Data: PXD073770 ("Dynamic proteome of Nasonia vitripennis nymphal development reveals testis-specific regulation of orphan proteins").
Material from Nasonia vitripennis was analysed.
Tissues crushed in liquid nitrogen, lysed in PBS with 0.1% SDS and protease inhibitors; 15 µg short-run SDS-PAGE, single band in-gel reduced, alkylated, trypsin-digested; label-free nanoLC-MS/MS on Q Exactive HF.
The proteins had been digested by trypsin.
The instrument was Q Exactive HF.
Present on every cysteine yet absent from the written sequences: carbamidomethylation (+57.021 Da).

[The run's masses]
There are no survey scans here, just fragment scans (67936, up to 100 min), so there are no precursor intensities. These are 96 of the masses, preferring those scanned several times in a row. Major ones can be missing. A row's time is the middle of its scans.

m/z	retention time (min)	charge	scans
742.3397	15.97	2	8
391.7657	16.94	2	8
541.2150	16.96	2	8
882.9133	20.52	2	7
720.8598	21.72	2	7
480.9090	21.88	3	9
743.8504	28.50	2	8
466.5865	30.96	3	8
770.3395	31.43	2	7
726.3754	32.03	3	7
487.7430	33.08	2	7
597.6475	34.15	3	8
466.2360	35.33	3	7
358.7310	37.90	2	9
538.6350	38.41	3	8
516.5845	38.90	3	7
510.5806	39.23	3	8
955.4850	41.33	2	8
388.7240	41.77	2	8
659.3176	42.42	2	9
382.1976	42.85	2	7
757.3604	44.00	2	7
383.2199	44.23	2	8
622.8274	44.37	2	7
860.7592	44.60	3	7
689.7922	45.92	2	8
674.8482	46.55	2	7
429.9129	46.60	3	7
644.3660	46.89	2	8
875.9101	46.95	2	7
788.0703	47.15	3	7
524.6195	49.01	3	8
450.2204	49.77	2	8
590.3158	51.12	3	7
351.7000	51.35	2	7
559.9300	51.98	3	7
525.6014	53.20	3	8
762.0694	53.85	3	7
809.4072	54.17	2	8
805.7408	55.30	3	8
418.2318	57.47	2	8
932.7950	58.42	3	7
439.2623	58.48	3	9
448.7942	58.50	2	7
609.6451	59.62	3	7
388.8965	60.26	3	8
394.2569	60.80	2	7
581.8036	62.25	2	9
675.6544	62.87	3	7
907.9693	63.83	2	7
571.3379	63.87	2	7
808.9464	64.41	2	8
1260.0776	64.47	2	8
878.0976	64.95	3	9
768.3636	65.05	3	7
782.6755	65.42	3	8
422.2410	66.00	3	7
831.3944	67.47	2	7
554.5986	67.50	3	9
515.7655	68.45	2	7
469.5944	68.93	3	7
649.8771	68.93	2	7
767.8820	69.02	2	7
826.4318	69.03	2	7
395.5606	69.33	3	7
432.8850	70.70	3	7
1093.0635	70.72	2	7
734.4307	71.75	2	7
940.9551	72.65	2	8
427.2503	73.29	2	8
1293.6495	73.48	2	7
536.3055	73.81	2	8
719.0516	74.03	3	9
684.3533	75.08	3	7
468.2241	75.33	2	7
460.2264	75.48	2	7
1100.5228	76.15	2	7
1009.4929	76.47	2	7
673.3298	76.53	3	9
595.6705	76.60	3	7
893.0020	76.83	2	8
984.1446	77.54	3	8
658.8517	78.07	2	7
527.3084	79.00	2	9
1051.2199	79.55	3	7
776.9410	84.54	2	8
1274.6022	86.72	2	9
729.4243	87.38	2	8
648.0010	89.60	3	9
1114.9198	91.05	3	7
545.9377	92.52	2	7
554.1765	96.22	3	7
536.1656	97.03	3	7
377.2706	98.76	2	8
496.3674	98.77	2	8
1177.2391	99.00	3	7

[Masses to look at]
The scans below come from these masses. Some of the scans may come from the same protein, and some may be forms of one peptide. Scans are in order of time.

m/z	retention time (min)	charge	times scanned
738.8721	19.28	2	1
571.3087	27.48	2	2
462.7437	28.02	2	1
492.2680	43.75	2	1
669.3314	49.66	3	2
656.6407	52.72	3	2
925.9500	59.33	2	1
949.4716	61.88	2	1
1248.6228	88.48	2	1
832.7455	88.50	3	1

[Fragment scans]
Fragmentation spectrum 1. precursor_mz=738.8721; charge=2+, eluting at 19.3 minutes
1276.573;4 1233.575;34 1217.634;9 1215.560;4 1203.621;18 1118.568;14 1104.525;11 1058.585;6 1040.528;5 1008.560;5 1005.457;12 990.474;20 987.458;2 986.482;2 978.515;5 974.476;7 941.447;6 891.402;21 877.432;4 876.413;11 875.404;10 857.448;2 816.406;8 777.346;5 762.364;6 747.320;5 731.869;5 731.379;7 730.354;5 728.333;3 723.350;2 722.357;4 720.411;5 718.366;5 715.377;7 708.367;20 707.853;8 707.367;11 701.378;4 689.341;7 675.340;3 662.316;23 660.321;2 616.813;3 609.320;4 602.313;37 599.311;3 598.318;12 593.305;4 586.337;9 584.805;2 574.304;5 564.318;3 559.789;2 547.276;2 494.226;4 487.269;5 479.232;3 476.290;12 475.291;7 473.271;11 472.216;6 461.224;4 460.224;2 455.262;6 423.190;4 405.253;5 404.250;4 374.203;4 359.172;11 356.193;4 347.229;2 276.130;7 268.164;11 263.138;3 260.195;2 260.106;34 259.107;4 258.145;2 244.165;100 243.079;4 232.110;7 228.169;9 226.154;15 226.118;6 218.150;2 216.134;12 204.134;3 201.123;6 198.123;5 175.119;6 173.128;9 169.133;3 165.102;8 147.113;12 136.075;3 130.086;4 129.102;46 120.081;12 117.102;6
Peptide: VCVKVESQSTDPK (99%)
From: Uncharacterized protein (A0A7M7HDG4)
Explained peaks: [(129.102, "y1-H2O"), (130.086, "y1-NH3"), (147.113, "y1"), (226.154, "y2-H2O"), (232.110, "a2"), (244.165, "y2"), (260.106, "b2"), (359.172, "b3"), (487.269, "b4"), (547.276, "y5"), (586.337, "b5"), (609.320, "y11 2+"), (675.340, "y6"), (689.341, "y12 2+"), (715.377, "b6"), (730.354, "prec-NH3 2+"), (762.364, "y7"), (891.402, "y8"), (990.474, "y9"), (1118.568, "b10"), (1215.560, "b11-H2O"), (1217.634, "y11"), (1233.575, "b11")]

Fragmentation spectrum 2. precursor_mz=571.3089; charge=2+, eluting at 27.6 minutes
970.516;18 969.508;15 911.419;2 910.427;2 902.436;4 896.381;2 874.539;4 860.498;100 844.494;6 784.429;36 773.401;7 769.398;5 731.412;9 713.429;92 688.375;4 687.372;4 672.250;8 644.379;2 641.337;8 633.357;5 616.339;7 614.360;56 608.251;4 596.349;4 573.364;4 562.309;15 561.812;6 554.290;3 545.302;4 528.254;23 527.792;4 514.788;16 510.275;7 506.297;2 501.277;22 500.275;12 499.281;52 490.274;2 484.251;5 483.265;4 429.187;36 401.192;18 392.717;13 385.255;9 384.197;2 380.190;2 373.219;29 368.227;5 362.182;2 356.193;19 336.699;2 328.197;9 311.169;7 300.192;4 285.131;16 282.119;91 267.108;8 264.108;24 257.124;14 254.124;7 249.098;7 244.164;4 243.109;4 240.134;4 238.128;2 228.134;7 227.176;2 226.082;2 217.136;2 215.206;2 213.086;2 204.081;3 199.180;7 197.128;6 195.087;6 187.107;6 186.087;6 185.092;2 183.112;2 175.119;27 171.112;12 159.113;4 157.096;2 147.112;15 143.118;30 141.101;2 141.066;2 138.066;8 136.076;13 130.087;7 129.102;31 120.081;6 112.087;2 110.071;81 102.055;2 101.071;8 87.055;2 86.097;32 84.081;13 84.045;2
Peptide: none found
Some peaks fit a peptide that may have been co-isolated: AVGGAPAAAAVER (2+, m/z 570.31): b2 171.112, y1 175.119, b3 228.134, b5 356.193, y5 545.302, y6 616.339, y8 784.429, y11 969.508

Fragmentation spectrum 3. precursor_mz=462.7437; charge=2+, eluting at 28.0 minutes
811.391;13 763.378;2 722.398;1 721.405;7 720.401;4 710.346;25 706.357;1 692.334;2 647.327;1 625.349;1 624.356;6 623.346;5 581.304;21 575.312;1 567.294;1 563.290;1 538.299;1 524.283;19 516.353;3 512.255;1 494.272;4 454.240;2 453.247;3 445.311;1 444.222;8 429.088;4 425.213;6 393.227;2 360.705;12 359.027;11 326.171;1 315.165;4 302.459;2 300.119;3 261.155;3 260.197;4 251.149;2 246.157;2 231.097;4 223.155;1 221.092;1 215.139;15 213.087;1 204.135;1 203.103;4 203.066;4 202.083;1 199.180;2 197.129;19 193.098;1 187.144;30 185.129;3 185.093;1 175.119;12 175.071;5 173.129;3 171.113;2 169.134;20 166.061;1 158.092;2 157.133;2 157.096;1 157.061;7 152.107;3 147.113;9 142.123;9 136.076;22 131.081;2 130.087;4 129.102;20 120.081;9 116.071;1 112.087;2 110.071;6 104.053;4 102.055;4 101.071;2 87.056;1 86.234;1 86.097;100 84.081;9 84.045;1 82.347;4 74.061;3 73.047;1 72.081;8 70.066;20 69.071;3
Peptide: ITESTFAR (99%)
From: Uncharacterized protein (A0A7M7HDG4)
Explained peaks: [(74.061, "T immonium"), (84.045, "E-H2O immonium"), (86.097, "L/I immonium"), (102.055, "E immonium"), (112.087, "R-NH3 immonium"), (120.081, "F immonium"), (158.092, "y1-NH3"), (175.119, "y1"), (187.144, "a2"), (197.129, "b2-H2O"), (203.103, "int. TE-CO"), (213.087, "int. TE-H2O"), (215.139, "b2"), (231.097, "int. TE"), (246.157, "y2"), (326.171, "b3-H2O"), (393.227, "y3"), (494.272, "y4"), (563.290, "y5-H2O"), (581.304, "y5"), (692.334, "y6-H2O"), (710.346, "y6"), (811.391, "y7")]
Probable co-eluting peptide: SDPVVSYR (2+, m/z 461.74): b2 203.066, b3 300.119, y3 425.213, y4 524.283, y6 720.401

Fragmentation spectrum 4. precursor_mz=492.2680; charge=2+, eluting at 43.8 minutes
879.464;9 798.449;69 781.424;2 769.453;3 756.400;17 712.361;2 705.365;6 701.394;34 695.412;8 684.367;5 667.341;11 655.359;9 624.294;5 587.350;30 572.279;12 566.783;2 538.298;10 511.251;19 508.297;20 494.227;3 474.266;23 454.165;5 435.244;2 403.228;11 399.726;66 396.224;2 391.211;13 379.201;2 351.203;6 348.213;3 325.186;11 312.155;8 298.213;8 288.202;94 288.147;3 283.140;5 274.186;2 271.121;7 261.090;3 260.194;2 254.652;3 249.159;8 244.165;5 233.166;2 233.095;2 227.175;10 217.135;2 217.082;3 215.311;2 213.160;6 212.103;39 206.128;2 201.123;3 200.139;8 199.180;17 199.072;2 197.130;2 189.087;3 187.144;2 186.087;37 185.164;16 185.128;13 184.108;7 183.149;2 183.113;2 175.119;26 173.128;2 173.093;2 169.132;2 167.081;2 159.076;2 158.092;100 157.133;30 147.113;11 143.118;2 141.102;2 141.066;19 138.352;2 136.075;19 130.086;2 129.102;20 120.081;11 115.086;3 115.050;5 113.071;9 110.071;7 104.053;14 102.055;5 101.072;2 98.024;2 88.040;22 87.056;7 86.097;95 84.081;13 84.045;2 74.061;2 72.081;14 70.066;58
Peptide: NAPNLADLR (99%)
From: Uncharacterized protein (A0A7M7HDG4)
Explained peaks: [(70.066, "P immonium"), (86.097, "L/I immonium"), (87.056, "a1"), (88.040, "D immonium"), (157.133, "int. LA-CO"), (158.092, "a2"), (175.119, "y1"), (184.108, "int. PN-CO"), (185.128, "int. LA"), (186.087, "b2"), (212.103, "int. PN"), (283.140, "b3"), (288.202, "y2"), (325.186, "int. PNL"), (351.203, "y6 2+"), (391.211, "y7-NH3 2+"), (396.224, "int. APNL"), (399.726, "y7 2+"), (403.228, "y3"), (435.244, "y8 2+"), (474.266, "y4"), (511.251, "int. PNLAD"), (587.350, "y5"), (684.367, "y6-NH3"), (701.394, "y6"), (781.424, "y7-NH3"), (798.449, "y7")]

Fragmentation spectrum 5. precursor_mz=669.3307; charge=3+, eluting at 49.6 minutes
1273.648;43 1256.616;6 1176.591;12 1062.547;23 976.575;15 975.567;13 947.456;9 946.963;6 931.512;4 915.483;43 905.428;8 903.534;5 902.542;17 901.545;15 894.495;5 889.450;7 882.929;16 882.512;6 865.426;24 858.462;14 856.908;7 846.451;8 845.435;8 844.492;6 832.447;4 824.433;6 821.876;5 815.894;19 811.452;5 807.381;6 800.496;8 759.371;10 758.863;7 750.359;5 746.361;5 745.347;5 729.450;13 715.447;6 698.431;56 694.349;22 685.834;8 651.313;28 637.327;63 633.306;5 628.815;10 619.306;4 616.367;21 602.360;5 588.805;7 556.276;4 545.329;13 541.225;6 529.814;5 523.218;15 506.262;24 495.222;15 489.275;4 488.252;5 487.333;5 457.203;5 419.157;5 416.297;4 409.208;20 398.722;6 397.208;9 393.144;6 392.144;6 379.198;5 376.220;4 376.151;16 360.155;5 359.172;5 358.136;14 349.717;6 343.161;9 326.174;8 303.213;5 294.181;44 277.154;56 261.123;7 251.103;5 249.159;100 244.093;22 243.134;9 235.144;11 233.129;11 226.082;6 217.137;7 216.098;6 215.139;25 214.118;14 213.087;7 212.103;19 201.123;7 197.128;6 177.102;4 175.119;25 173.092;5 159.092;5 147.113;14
Peptide: LYVNENPNFGCPNALKR (90%)
From: Uncharacterized protein (A0A7M7HDG4)
Explained peaks: [(175.119, "y1"), (212.103, "int. NP"), (214.118, "int. VN"), (216.098, "int. NE-CO"), (226.082, "int. NE-H2O"), (244.093, "int. NE"), (249.159, "a2"), (277.154, "b2"), (303.213, "y2"), (343.161, "int. VNE"), (349.717, "y6 2+"), (358.136, "int. NEN"), (359.172, "int. PNF"), (376.220, "b3"), (416.297, "y3"), (457.203, "int. VNEN"), (487.333, "y4"), (588.805, "y10 2+"), (619.306, "b5"), (628.815, "y11-NH3 2+"), (637.327, "y11 2+"), (685.834, "y12-NH3 2+"), (694.349, "y12 2+"), (698.431, "y6"), (750.359, "y13-NH3 2+"), (758.863, "y13 2+"), (759.371, "y13 2+ M+1"), (807.381, "y14-NH3 2+"), (815.894, "y14 2+"), (856.908, "y15-NH3 2+"), (858.462, "y7"), (865.426, "y15 2+"), (915.483, "y8"), (946.963, "y16 2+"), (1062.547, "y9"), (1176.591, "y10"), (1256.616, "y11-NH3"), (1273.648, "y11")]

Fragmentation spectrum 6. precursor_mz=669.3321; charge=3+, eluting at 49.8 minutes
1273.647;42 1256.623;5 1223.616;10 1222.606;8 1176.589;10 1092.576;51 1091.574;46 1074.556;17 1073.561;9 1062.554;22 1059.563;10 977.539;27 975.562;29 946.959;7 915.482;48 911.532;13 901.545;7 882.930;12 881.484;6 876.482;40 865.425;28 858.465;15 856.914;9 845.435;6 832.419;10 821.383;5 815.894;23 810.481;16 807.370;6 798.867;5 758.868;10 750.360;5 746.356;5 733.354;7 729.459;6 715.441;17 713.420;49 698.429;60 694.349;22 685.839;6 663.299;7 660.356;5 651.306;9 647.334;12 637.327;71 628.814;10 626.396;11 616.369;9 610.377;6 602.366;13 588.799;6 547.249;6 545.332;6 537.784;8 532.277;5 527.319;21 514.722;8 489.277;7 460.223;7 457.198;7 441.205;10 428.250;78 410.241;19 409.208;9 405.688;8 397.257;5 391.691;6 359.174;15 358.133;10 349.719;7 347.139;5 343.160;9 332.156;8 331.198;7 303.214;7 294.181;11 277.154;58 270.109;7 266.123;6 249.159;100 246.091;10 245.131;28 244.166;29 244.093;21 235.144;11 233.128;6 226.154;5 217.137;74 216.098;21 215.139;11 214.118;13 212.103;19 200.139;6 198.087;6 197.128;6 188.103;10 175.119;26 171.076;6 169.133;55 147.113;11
The same precursor as scan 5 and at about the same time. Recurring here: scan 5's y10 2+, y11, y11 2+, y12 2+, y13 2+, y14 2+, y15 2+ and y16 2+.
Peptide: LYVNENPNFGCPNALKR (99%)
From: Uncharacterized protein (A0A7M7HDG4)
Explained peaks: [(175.119, "y1"), (200.139, "y3-NH3 2+"), (249.159, "a2"), (277.154, "b2"), (303.214, "y2"), (343.160, "int. VNE"), (349.719, "y6 2+"), (358.133, "int. NEN"), (588.799, "y10 2+"), (628.814, "y11-NH3 2+"), (637.327, "y11 2+"), (685.839, "y12-NH3 2+"), (694.349, "y12 2+"), (698.429, "y6"), (733.354, "b6"), (750.360, "y13-NH3 2+"), (758.868, "y13 2+"), (807.370, "y14-NH3 2+"), (815.894, "y14 2+"), (856.914, "y15-NH3 2+"), (858.465, "y7"), (865.425, "y15 2+"), (915.482, "y8"), (946.959, "y16 2+"), (1062.554, "y9"), (1176.589, "y10"), (1256.623, "y11-NH3"), (1273.647, "y11")]
Probable co-eluting peptide: IMNTYSVVPSPK (2+, m/z 668.35): y1 147.113, y2 244.166, b2 245.131, y3 331.198, b3 359.174, y4 428.250, b4 460.223, y5 527.319, y7 713.420, y8 876.482, y10 1091.574, y11 1222.606

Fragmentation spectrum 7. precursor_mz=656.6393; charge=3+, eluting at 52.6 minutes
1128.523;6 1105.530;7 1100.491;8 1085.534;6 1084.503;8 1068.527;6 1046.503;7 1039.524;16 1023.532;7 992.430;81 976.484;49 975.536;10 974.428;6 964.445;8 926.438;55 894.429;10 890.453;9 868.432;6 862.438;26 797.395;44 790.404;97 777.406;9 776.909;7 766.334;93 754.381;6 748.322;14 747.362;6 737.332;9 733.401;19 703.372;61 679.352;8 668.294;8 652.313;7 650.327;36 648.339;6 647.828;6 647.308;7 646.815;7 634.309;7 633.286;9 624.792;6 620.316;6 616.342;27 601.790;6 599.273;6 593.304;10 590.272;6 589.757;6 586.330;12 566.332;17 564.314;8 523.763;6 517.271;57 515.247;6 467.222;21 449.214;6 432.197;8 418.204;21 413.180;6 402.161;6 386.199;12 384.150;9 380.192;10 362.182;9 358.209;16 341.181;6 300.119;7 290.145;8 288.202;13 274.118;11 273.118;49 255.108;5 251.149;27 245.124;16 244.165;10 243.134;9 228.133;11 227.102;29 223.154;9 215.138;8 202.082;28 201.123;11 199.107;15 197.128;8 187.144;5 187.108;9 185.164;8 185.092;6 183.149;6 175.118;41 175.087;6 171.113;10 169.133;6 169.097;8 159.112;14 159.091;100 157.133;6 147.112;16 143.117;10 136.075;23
Peptide: HLESPSDPEWSSVVQDR (99%)
From: Uncharacterized protein (A0A7M7HDG4)
Explained peaks: [(159.091, "W immonium"), (159.112, "int. SV-CO"), (169.097, "int. SV-H2O"), (175.118, "y1"), (185.092, "int. SP"), (187.108, "int. SV"), (199.107, "int. PE-CO"), (215.138, "int. LE-CO"), (223.154, "a2"), (227.102, "int. PE"), (228.133, "int. VQ"), (243.134, "int. LE"), (251.149, "b2"), (273.118, "y2-NH3"), (274.118, "int. WS"), (290.145, "y2"), (300.119, "int. PSD"), (362.182, "b3-H2O"), (380.192, "b3"), (413.180, "int. PEW"), (418.204, "y3"), (432.197, "b8 2+"), (449.214, "b4-H2O"), (467.222, "b4"), (517.271, "y4"), (589.757, "b10 2+"), (601.790, "y10 2+"), (616.342, "y5"), (703.372, "y6"), (748.322, "b7-H2O"), (766.334, "b7"), (790.404, "y7"), (974.428, "b9-H2O"), (976.484, "y8"), (992.430, "b9"), (1105.530, "y9")]

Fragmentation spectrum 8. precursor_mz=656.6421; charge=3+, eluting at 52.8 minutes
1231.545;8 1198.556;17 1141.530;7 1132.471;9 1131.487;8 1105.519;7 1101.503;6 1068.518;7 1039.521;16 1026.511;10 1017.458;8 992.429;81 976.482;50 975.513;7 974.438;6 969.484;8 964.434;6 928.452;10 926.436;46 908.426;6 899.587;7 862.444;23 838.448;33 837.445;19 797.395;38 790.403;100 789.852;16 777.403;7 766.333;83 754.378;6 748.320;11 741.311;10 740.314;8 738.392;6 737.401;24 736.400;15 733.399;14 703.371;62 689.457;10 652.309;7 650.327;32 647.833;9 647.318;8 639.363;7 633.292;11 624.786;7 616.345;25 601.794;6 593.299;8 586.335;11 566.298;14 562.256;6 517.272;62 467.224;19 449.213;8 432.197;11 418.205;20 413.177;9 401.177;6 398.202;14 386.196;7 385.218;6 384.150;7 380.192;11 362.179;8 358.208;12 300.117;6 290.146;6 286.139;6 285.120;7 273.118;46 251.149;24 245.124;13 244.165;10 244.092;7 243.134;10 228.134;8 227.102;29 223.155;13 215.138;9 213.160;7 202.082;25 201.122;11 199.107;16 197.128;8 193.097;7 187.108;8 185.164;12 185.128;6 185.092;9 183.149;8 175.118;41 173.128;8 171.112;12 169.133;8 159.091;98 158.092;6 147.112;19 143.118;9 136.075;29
The same precursor as scan 7 and at about the same time. The peaks in common include that scan's y3, y4, y5, y6, y7, y8, y9 and y10 2+.
Peptide: HLESPSDPEWSSVVQDR (99%)
From: Uncharacterized protein (A0A7M7HDG4)
Explained peaks: [(158.092, "y1-NH3"), (159.091, "W immonium"), (175.118, "y1"), (185.092, "int. SP"), (187.108, "int. SV"), (199.107, "int. PE-CO"), (215.138, "int. LE-CO"), (223.155, "a2"), (227.102, "int. PE"), (228.134, "int. VQ"), (243.134, "int. LE"), (244.092, "int. QD"), (251.149, "b2"), (273.118, "y2-NH3"), (290.146, "y2"), (300.117, "int. PSD"), (362.179, "b3-H2O"), (380.192, "b3"), (401.177, "y3-NH3"), (418.205, "y3"), (432.197, "b8 2+"), (449.213, "b4-H2O"), (467.224, "b4"), (517.272, "y4"), (601.794, "y10 2+"), (616.345, "y5"), (633.292, "b6-H2O"), (703.371, "y6"), (748.320, "b7-H2O"), (766.333, "b7"), (790.403, "y7"), (964.434, "a9"), (976.482, "y8"), (992.429, "b9"), (1105.519, "y9")]

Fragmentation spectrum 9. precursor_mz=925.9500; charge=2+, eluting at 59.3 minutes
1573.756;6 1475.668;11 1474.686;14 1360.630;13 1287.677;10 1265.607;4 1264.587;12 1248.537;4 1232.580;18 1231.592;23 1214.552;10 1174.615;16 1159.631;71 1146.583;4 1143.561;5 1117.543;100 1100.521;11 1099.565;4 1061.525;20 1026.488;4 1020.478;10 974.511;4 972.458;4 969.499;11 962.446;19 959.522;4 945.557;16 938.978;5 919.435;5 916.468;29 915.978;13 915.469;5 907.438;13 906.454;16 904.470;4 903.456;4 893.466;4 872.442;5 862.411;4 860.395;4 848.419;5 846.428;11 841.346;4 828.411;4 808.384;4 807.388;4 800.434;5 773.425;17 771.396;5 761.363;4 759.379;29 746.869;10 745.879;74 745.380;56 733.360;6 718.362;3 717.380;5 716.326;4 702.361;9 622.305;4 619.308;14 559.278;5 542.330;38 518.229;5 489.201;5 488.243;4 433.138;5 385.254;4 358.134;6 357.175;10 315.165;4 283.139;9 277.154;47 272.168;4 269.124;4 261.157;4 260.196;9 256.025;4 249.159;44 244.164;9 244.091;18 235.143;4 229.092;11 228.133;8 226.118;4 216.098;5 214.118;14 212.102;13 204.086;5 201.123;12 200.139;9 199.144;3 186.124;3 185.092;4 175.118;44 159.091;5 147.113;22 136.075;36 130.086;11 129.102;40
Peptide: LYVNENPNFGCPNALK with an M+1 precursor (99%)
From: Uncharacterized protein (A0A7M7HDG4)
Explained peaks: [(129.102, "y1-H2O"), (130.086, "y1-NH3"), (136.075, "Y immonium"), (147.113, "y1"), (249.159, "a2"), (260.196, "y2"), (277.154, "b2"), (283.139, "int. PNA"), (358.134, "int. NEN"), (542.330, "y5"), (559.278, "y10 2+"), (619.308, "b5"), (702.361, "y6"), (716.326, "b6-NH3"), (733.360, "b6"), (759.379, "y7"), (860.395, "y15-NH3 2+"), (906.454, "y8"), (1020.478, "y9"), (1100.521, "y10-NH3"), (1117.543, "y10"), (1214.552, "y11-NH3"), (1231.592, "y11"), (1360.630, "y12"), (1474.686, "y13"), (1573.756, "y14")]

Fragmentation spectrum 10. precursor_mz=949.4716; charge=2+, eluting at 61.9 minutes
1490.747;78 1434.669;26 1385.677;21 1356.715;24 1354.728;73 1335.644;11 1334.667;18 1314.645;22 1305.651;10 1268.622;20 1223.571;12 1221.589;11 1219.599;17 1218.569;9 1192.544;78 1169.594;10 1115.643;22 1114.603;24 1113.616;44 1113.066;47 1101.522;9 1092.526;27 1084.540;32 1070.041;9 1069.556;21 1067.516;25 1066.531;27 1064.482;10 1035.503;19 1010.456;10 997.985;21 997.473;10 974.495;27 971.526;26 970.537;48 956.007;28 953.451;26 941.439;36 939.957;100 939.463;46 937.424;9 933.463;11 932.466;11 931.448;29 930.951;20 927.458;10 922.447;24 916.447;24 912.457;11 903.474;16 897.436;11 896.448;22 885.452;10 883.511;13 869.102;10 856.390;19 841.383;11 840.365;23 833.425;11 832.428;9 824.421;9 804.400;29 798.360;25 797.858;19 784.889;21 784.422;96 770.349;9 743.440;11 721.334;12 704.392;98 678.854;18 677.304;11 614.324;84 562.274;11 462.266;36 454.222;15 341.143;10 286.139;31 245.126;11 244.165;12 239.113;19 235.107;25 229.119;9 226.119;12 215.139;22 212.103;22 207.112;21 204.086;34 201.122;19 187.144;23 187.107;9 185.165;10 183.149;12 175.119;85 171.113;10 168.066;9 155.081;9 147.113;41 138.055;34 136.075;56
Peptide: FSGNRLECLDIESISR with an M+2 precursor (99%)
From: Uncharacterized protein (A0A7M7HDG4)
Explained peaks: [(175.119, "y1"), (207.112, "a2"), (235.107, "b2"), (245.126, "y2-NH3"), (462.266, "y4"), (562.274, "b5"), (704.392, "y6"), (804.400, "b7"), (939.463, "prec-H2O 2+"), (939.957, "prec-NH3 2+"), (1092.526, "y9"), (1192.544, "b10"), (1221.589, "y10"), (1334.667, "y11"), (1434.669, "b12"), (1490.747, "y12")]

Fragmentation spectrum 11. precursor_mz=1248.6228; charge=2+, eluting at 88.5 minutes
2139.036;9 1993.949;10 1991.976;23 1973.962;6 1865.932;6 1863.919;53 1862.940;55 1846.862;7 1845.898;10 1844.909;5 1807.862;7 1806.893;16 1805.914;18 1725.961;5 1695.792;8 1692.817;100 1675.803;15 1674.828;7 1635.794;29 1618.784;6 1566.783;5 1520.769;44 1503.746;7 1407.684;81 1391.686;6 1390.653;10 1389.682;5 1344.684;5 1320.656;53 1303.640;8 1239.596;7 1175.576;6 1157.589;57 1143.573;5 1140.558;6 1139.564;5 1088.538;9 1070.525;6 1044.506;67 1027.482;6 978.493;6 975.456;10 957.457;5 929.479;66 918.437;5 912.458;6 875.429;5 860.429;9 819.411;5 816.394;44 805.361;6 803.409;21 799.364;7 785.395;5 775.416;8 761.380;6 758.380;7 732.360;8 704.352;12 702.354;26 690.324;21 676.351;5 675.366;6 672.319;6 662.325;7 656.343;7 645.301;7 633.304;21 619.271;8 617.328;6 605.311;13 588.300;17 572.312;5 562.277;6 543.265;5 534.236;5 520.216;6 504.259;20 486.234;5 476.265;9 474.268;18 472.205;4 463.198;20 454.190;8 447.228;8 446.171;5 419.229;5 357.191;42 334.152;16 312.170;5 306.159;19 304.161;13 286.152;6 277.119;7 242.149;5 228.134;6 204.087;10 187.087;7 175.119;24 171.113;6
Peptide: AVWFEGLGDLSYLDLNNNGIER with an M+1 precursor (99%)
From: Uncharacterized protein (A0A7M7HDG4)
Explained peaks: [(171.113, "b2"), (175.119, "y1"), (228.134, "int. LN"), (277.119, "int. FE"), (286.152, "y2-H2O"), (304.161, "y2"), (306.159, "int. WF-CO"), (334.152, "int. WF"), (357.191, "b3"), (463.198, "int. WFE"), (474.268, "y4"), (476.265, "a4"), (504.259, "b4"), (520.216, "int. WFEG"), (605.311, "a5"), (633.304, "b5"), (662.325, "a6"), (672.319, "b6-H2O"), (690.324, "b6"), (702.354, "y6"), (704.352, "y12 2+"), (775.416, "a7"), (785.395, "b7-H2O"), (799.364, "y7-NH3"), (803.409, "b7"), (816.394, "y7"), (860.429, "b8"), (912.458, "y8-NH3"), (929.479, "y8"), (975.456, "b9"), (1027.482, "y9-NH3"), (1044.506, "y9"), (1070.525, "b10-H2O"), (1088.538, "b10"), (1140.558, "y10-NH3"), (1157.589, "y10"), (1175.576, "b11"), (1239.596, "prec-NH3 2+"), (1320.656, "y11"), (1389.682, "y12-H2O"), (1390.653, "y12-NH3"), (1407.684, "y12"), (1503.746, "y13-NH3"), (1520.769, "y13"), (1635.794, "y14"), (1675.803, "y15-NH3"), (1692.817, "y15"), (1805.914, "y16"), (1844.909, "y17-H2O"), (1845.898, "y17-NH3"), (1973.962, "y18-H2O"), (1991.976, "y18"), (2139.036, "y19")]

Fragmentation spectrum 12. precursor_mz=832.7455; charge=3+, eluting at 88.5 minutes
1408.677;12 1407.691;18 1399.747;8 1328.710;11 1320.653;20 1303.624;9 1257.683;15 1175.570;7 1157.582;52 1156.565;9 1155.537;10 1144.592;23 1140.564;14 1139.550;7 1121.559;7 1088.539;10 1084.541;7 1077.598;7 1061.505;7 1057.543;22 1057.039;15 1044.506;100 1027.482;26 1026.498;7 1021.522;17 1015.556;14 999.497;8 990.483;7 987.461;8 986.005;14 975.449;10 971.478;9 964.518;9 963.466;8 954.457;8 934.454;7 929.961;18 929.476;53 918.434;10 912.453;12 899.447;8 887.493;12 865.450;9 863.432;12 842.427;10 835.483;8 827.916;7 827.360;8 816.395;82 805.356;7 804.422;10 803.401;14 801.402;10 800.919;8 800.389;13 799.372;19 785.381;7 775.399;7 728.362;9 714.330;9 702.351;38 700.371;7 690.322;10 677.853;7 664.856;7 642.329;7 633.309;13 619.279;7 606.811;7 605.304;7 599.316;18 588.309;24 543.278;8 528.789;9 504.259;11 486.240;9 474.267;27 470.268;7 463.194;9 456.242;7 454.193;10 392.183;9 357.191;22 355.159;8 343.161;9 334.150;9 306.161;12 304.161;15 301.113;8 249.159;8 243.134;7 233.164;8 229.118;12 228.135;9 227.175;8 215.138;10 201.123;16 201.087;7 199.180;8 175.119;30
Peptide: AVWFEGLGDLSYLDLNNNGIER with an M+1 precursor (99%)
From: Uncharacterized protein (A0A7M7HDG4)
Explained peaks: [(175.119, "y1"), (201.123, "int. LS"), (215.138, "int. IE-CO"), (228.135, "int. LN"), (229.118, "int. DL"), (243.134, "int. IE"), (304.161, "y2"), (343.161, "int. DLN"), (357.191, "b3"), (392.183, "int. YLD"), (456.242, "y8-H2O 2+"), (463.194, "int. WFE"), (474.267, "y4"), (504.259, "b4"), (588.309, "y5"), (690.322, "b6"), (702.351, "y6"), (799.372, "y7-NH3"), (803.401, "b7"), (816.395, "y7"), (912.453, "y8-NH3"), (929.476, "y8"), (975.449, "b9"), (1026.498, "y9-H2O"), (1027.482, "y9-NH3"), (1044.506, "y9"), (1061.505, "y19-NH3 2+"), (1088.539, "b10"), (1140.564, "y10-NH3"), (1157.582, "y10"), (1175.570, "b11"), (1303.624, "y11-NH3"), (1320.653, "y11"), (1407.691, "y12")]

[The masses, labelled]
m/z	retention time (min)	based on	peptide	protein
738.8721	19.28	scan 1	VCVKVESQSTDPK	Uncharacterized protein (A0A7M7HDG4)
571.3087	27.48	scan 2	no label	-
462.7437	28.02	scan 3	ITESTFAR	Uncharacterized protein (A0A7M7HDG4)
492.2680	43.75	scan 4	NAPNLADLR	Uncharacterized protein (A0A7M7HDG4)
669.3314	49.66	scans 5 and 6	LYVNENPNFGCPNALKR	Uncharacterized protein (A0A7M7HDG4)
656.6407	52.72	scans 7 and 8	HLESPSDPEWSSVVQDR	Uncharacterized protein (A0A7M7HDG4)
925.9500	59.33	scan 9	LYVNENPNFGCPNALK with an M+1 precursor	Uncharacterized protein (A0A7M7HDG4)
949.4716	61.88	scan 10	FSGNRLECLDIESISR with an M+2 precursor	Uncharacterized protein (A0A7M7HDG4)
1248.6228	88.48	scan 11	AVWFEGLGDLSYLDLNNNGIER with an M+1 precursor	Uncharacterized protein (A0A7M7HDG4)
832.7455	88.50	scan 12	AVWFEGLGDLSYLDLNNNGIER with an M+1 precursor	Uncharacterized protein (A0A7M7HDG4)

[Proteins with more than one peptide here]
- Scans 1, 3, 4, 5, 6, 7, 8, 9, 10, 11 and 12: 8 peptides of Uncharacterized protein (A0A7M7HDG4). These scans cover residues 24-36, 67-74, 118-139, 147-171, 178-194 and 200-216 of its 378 residues.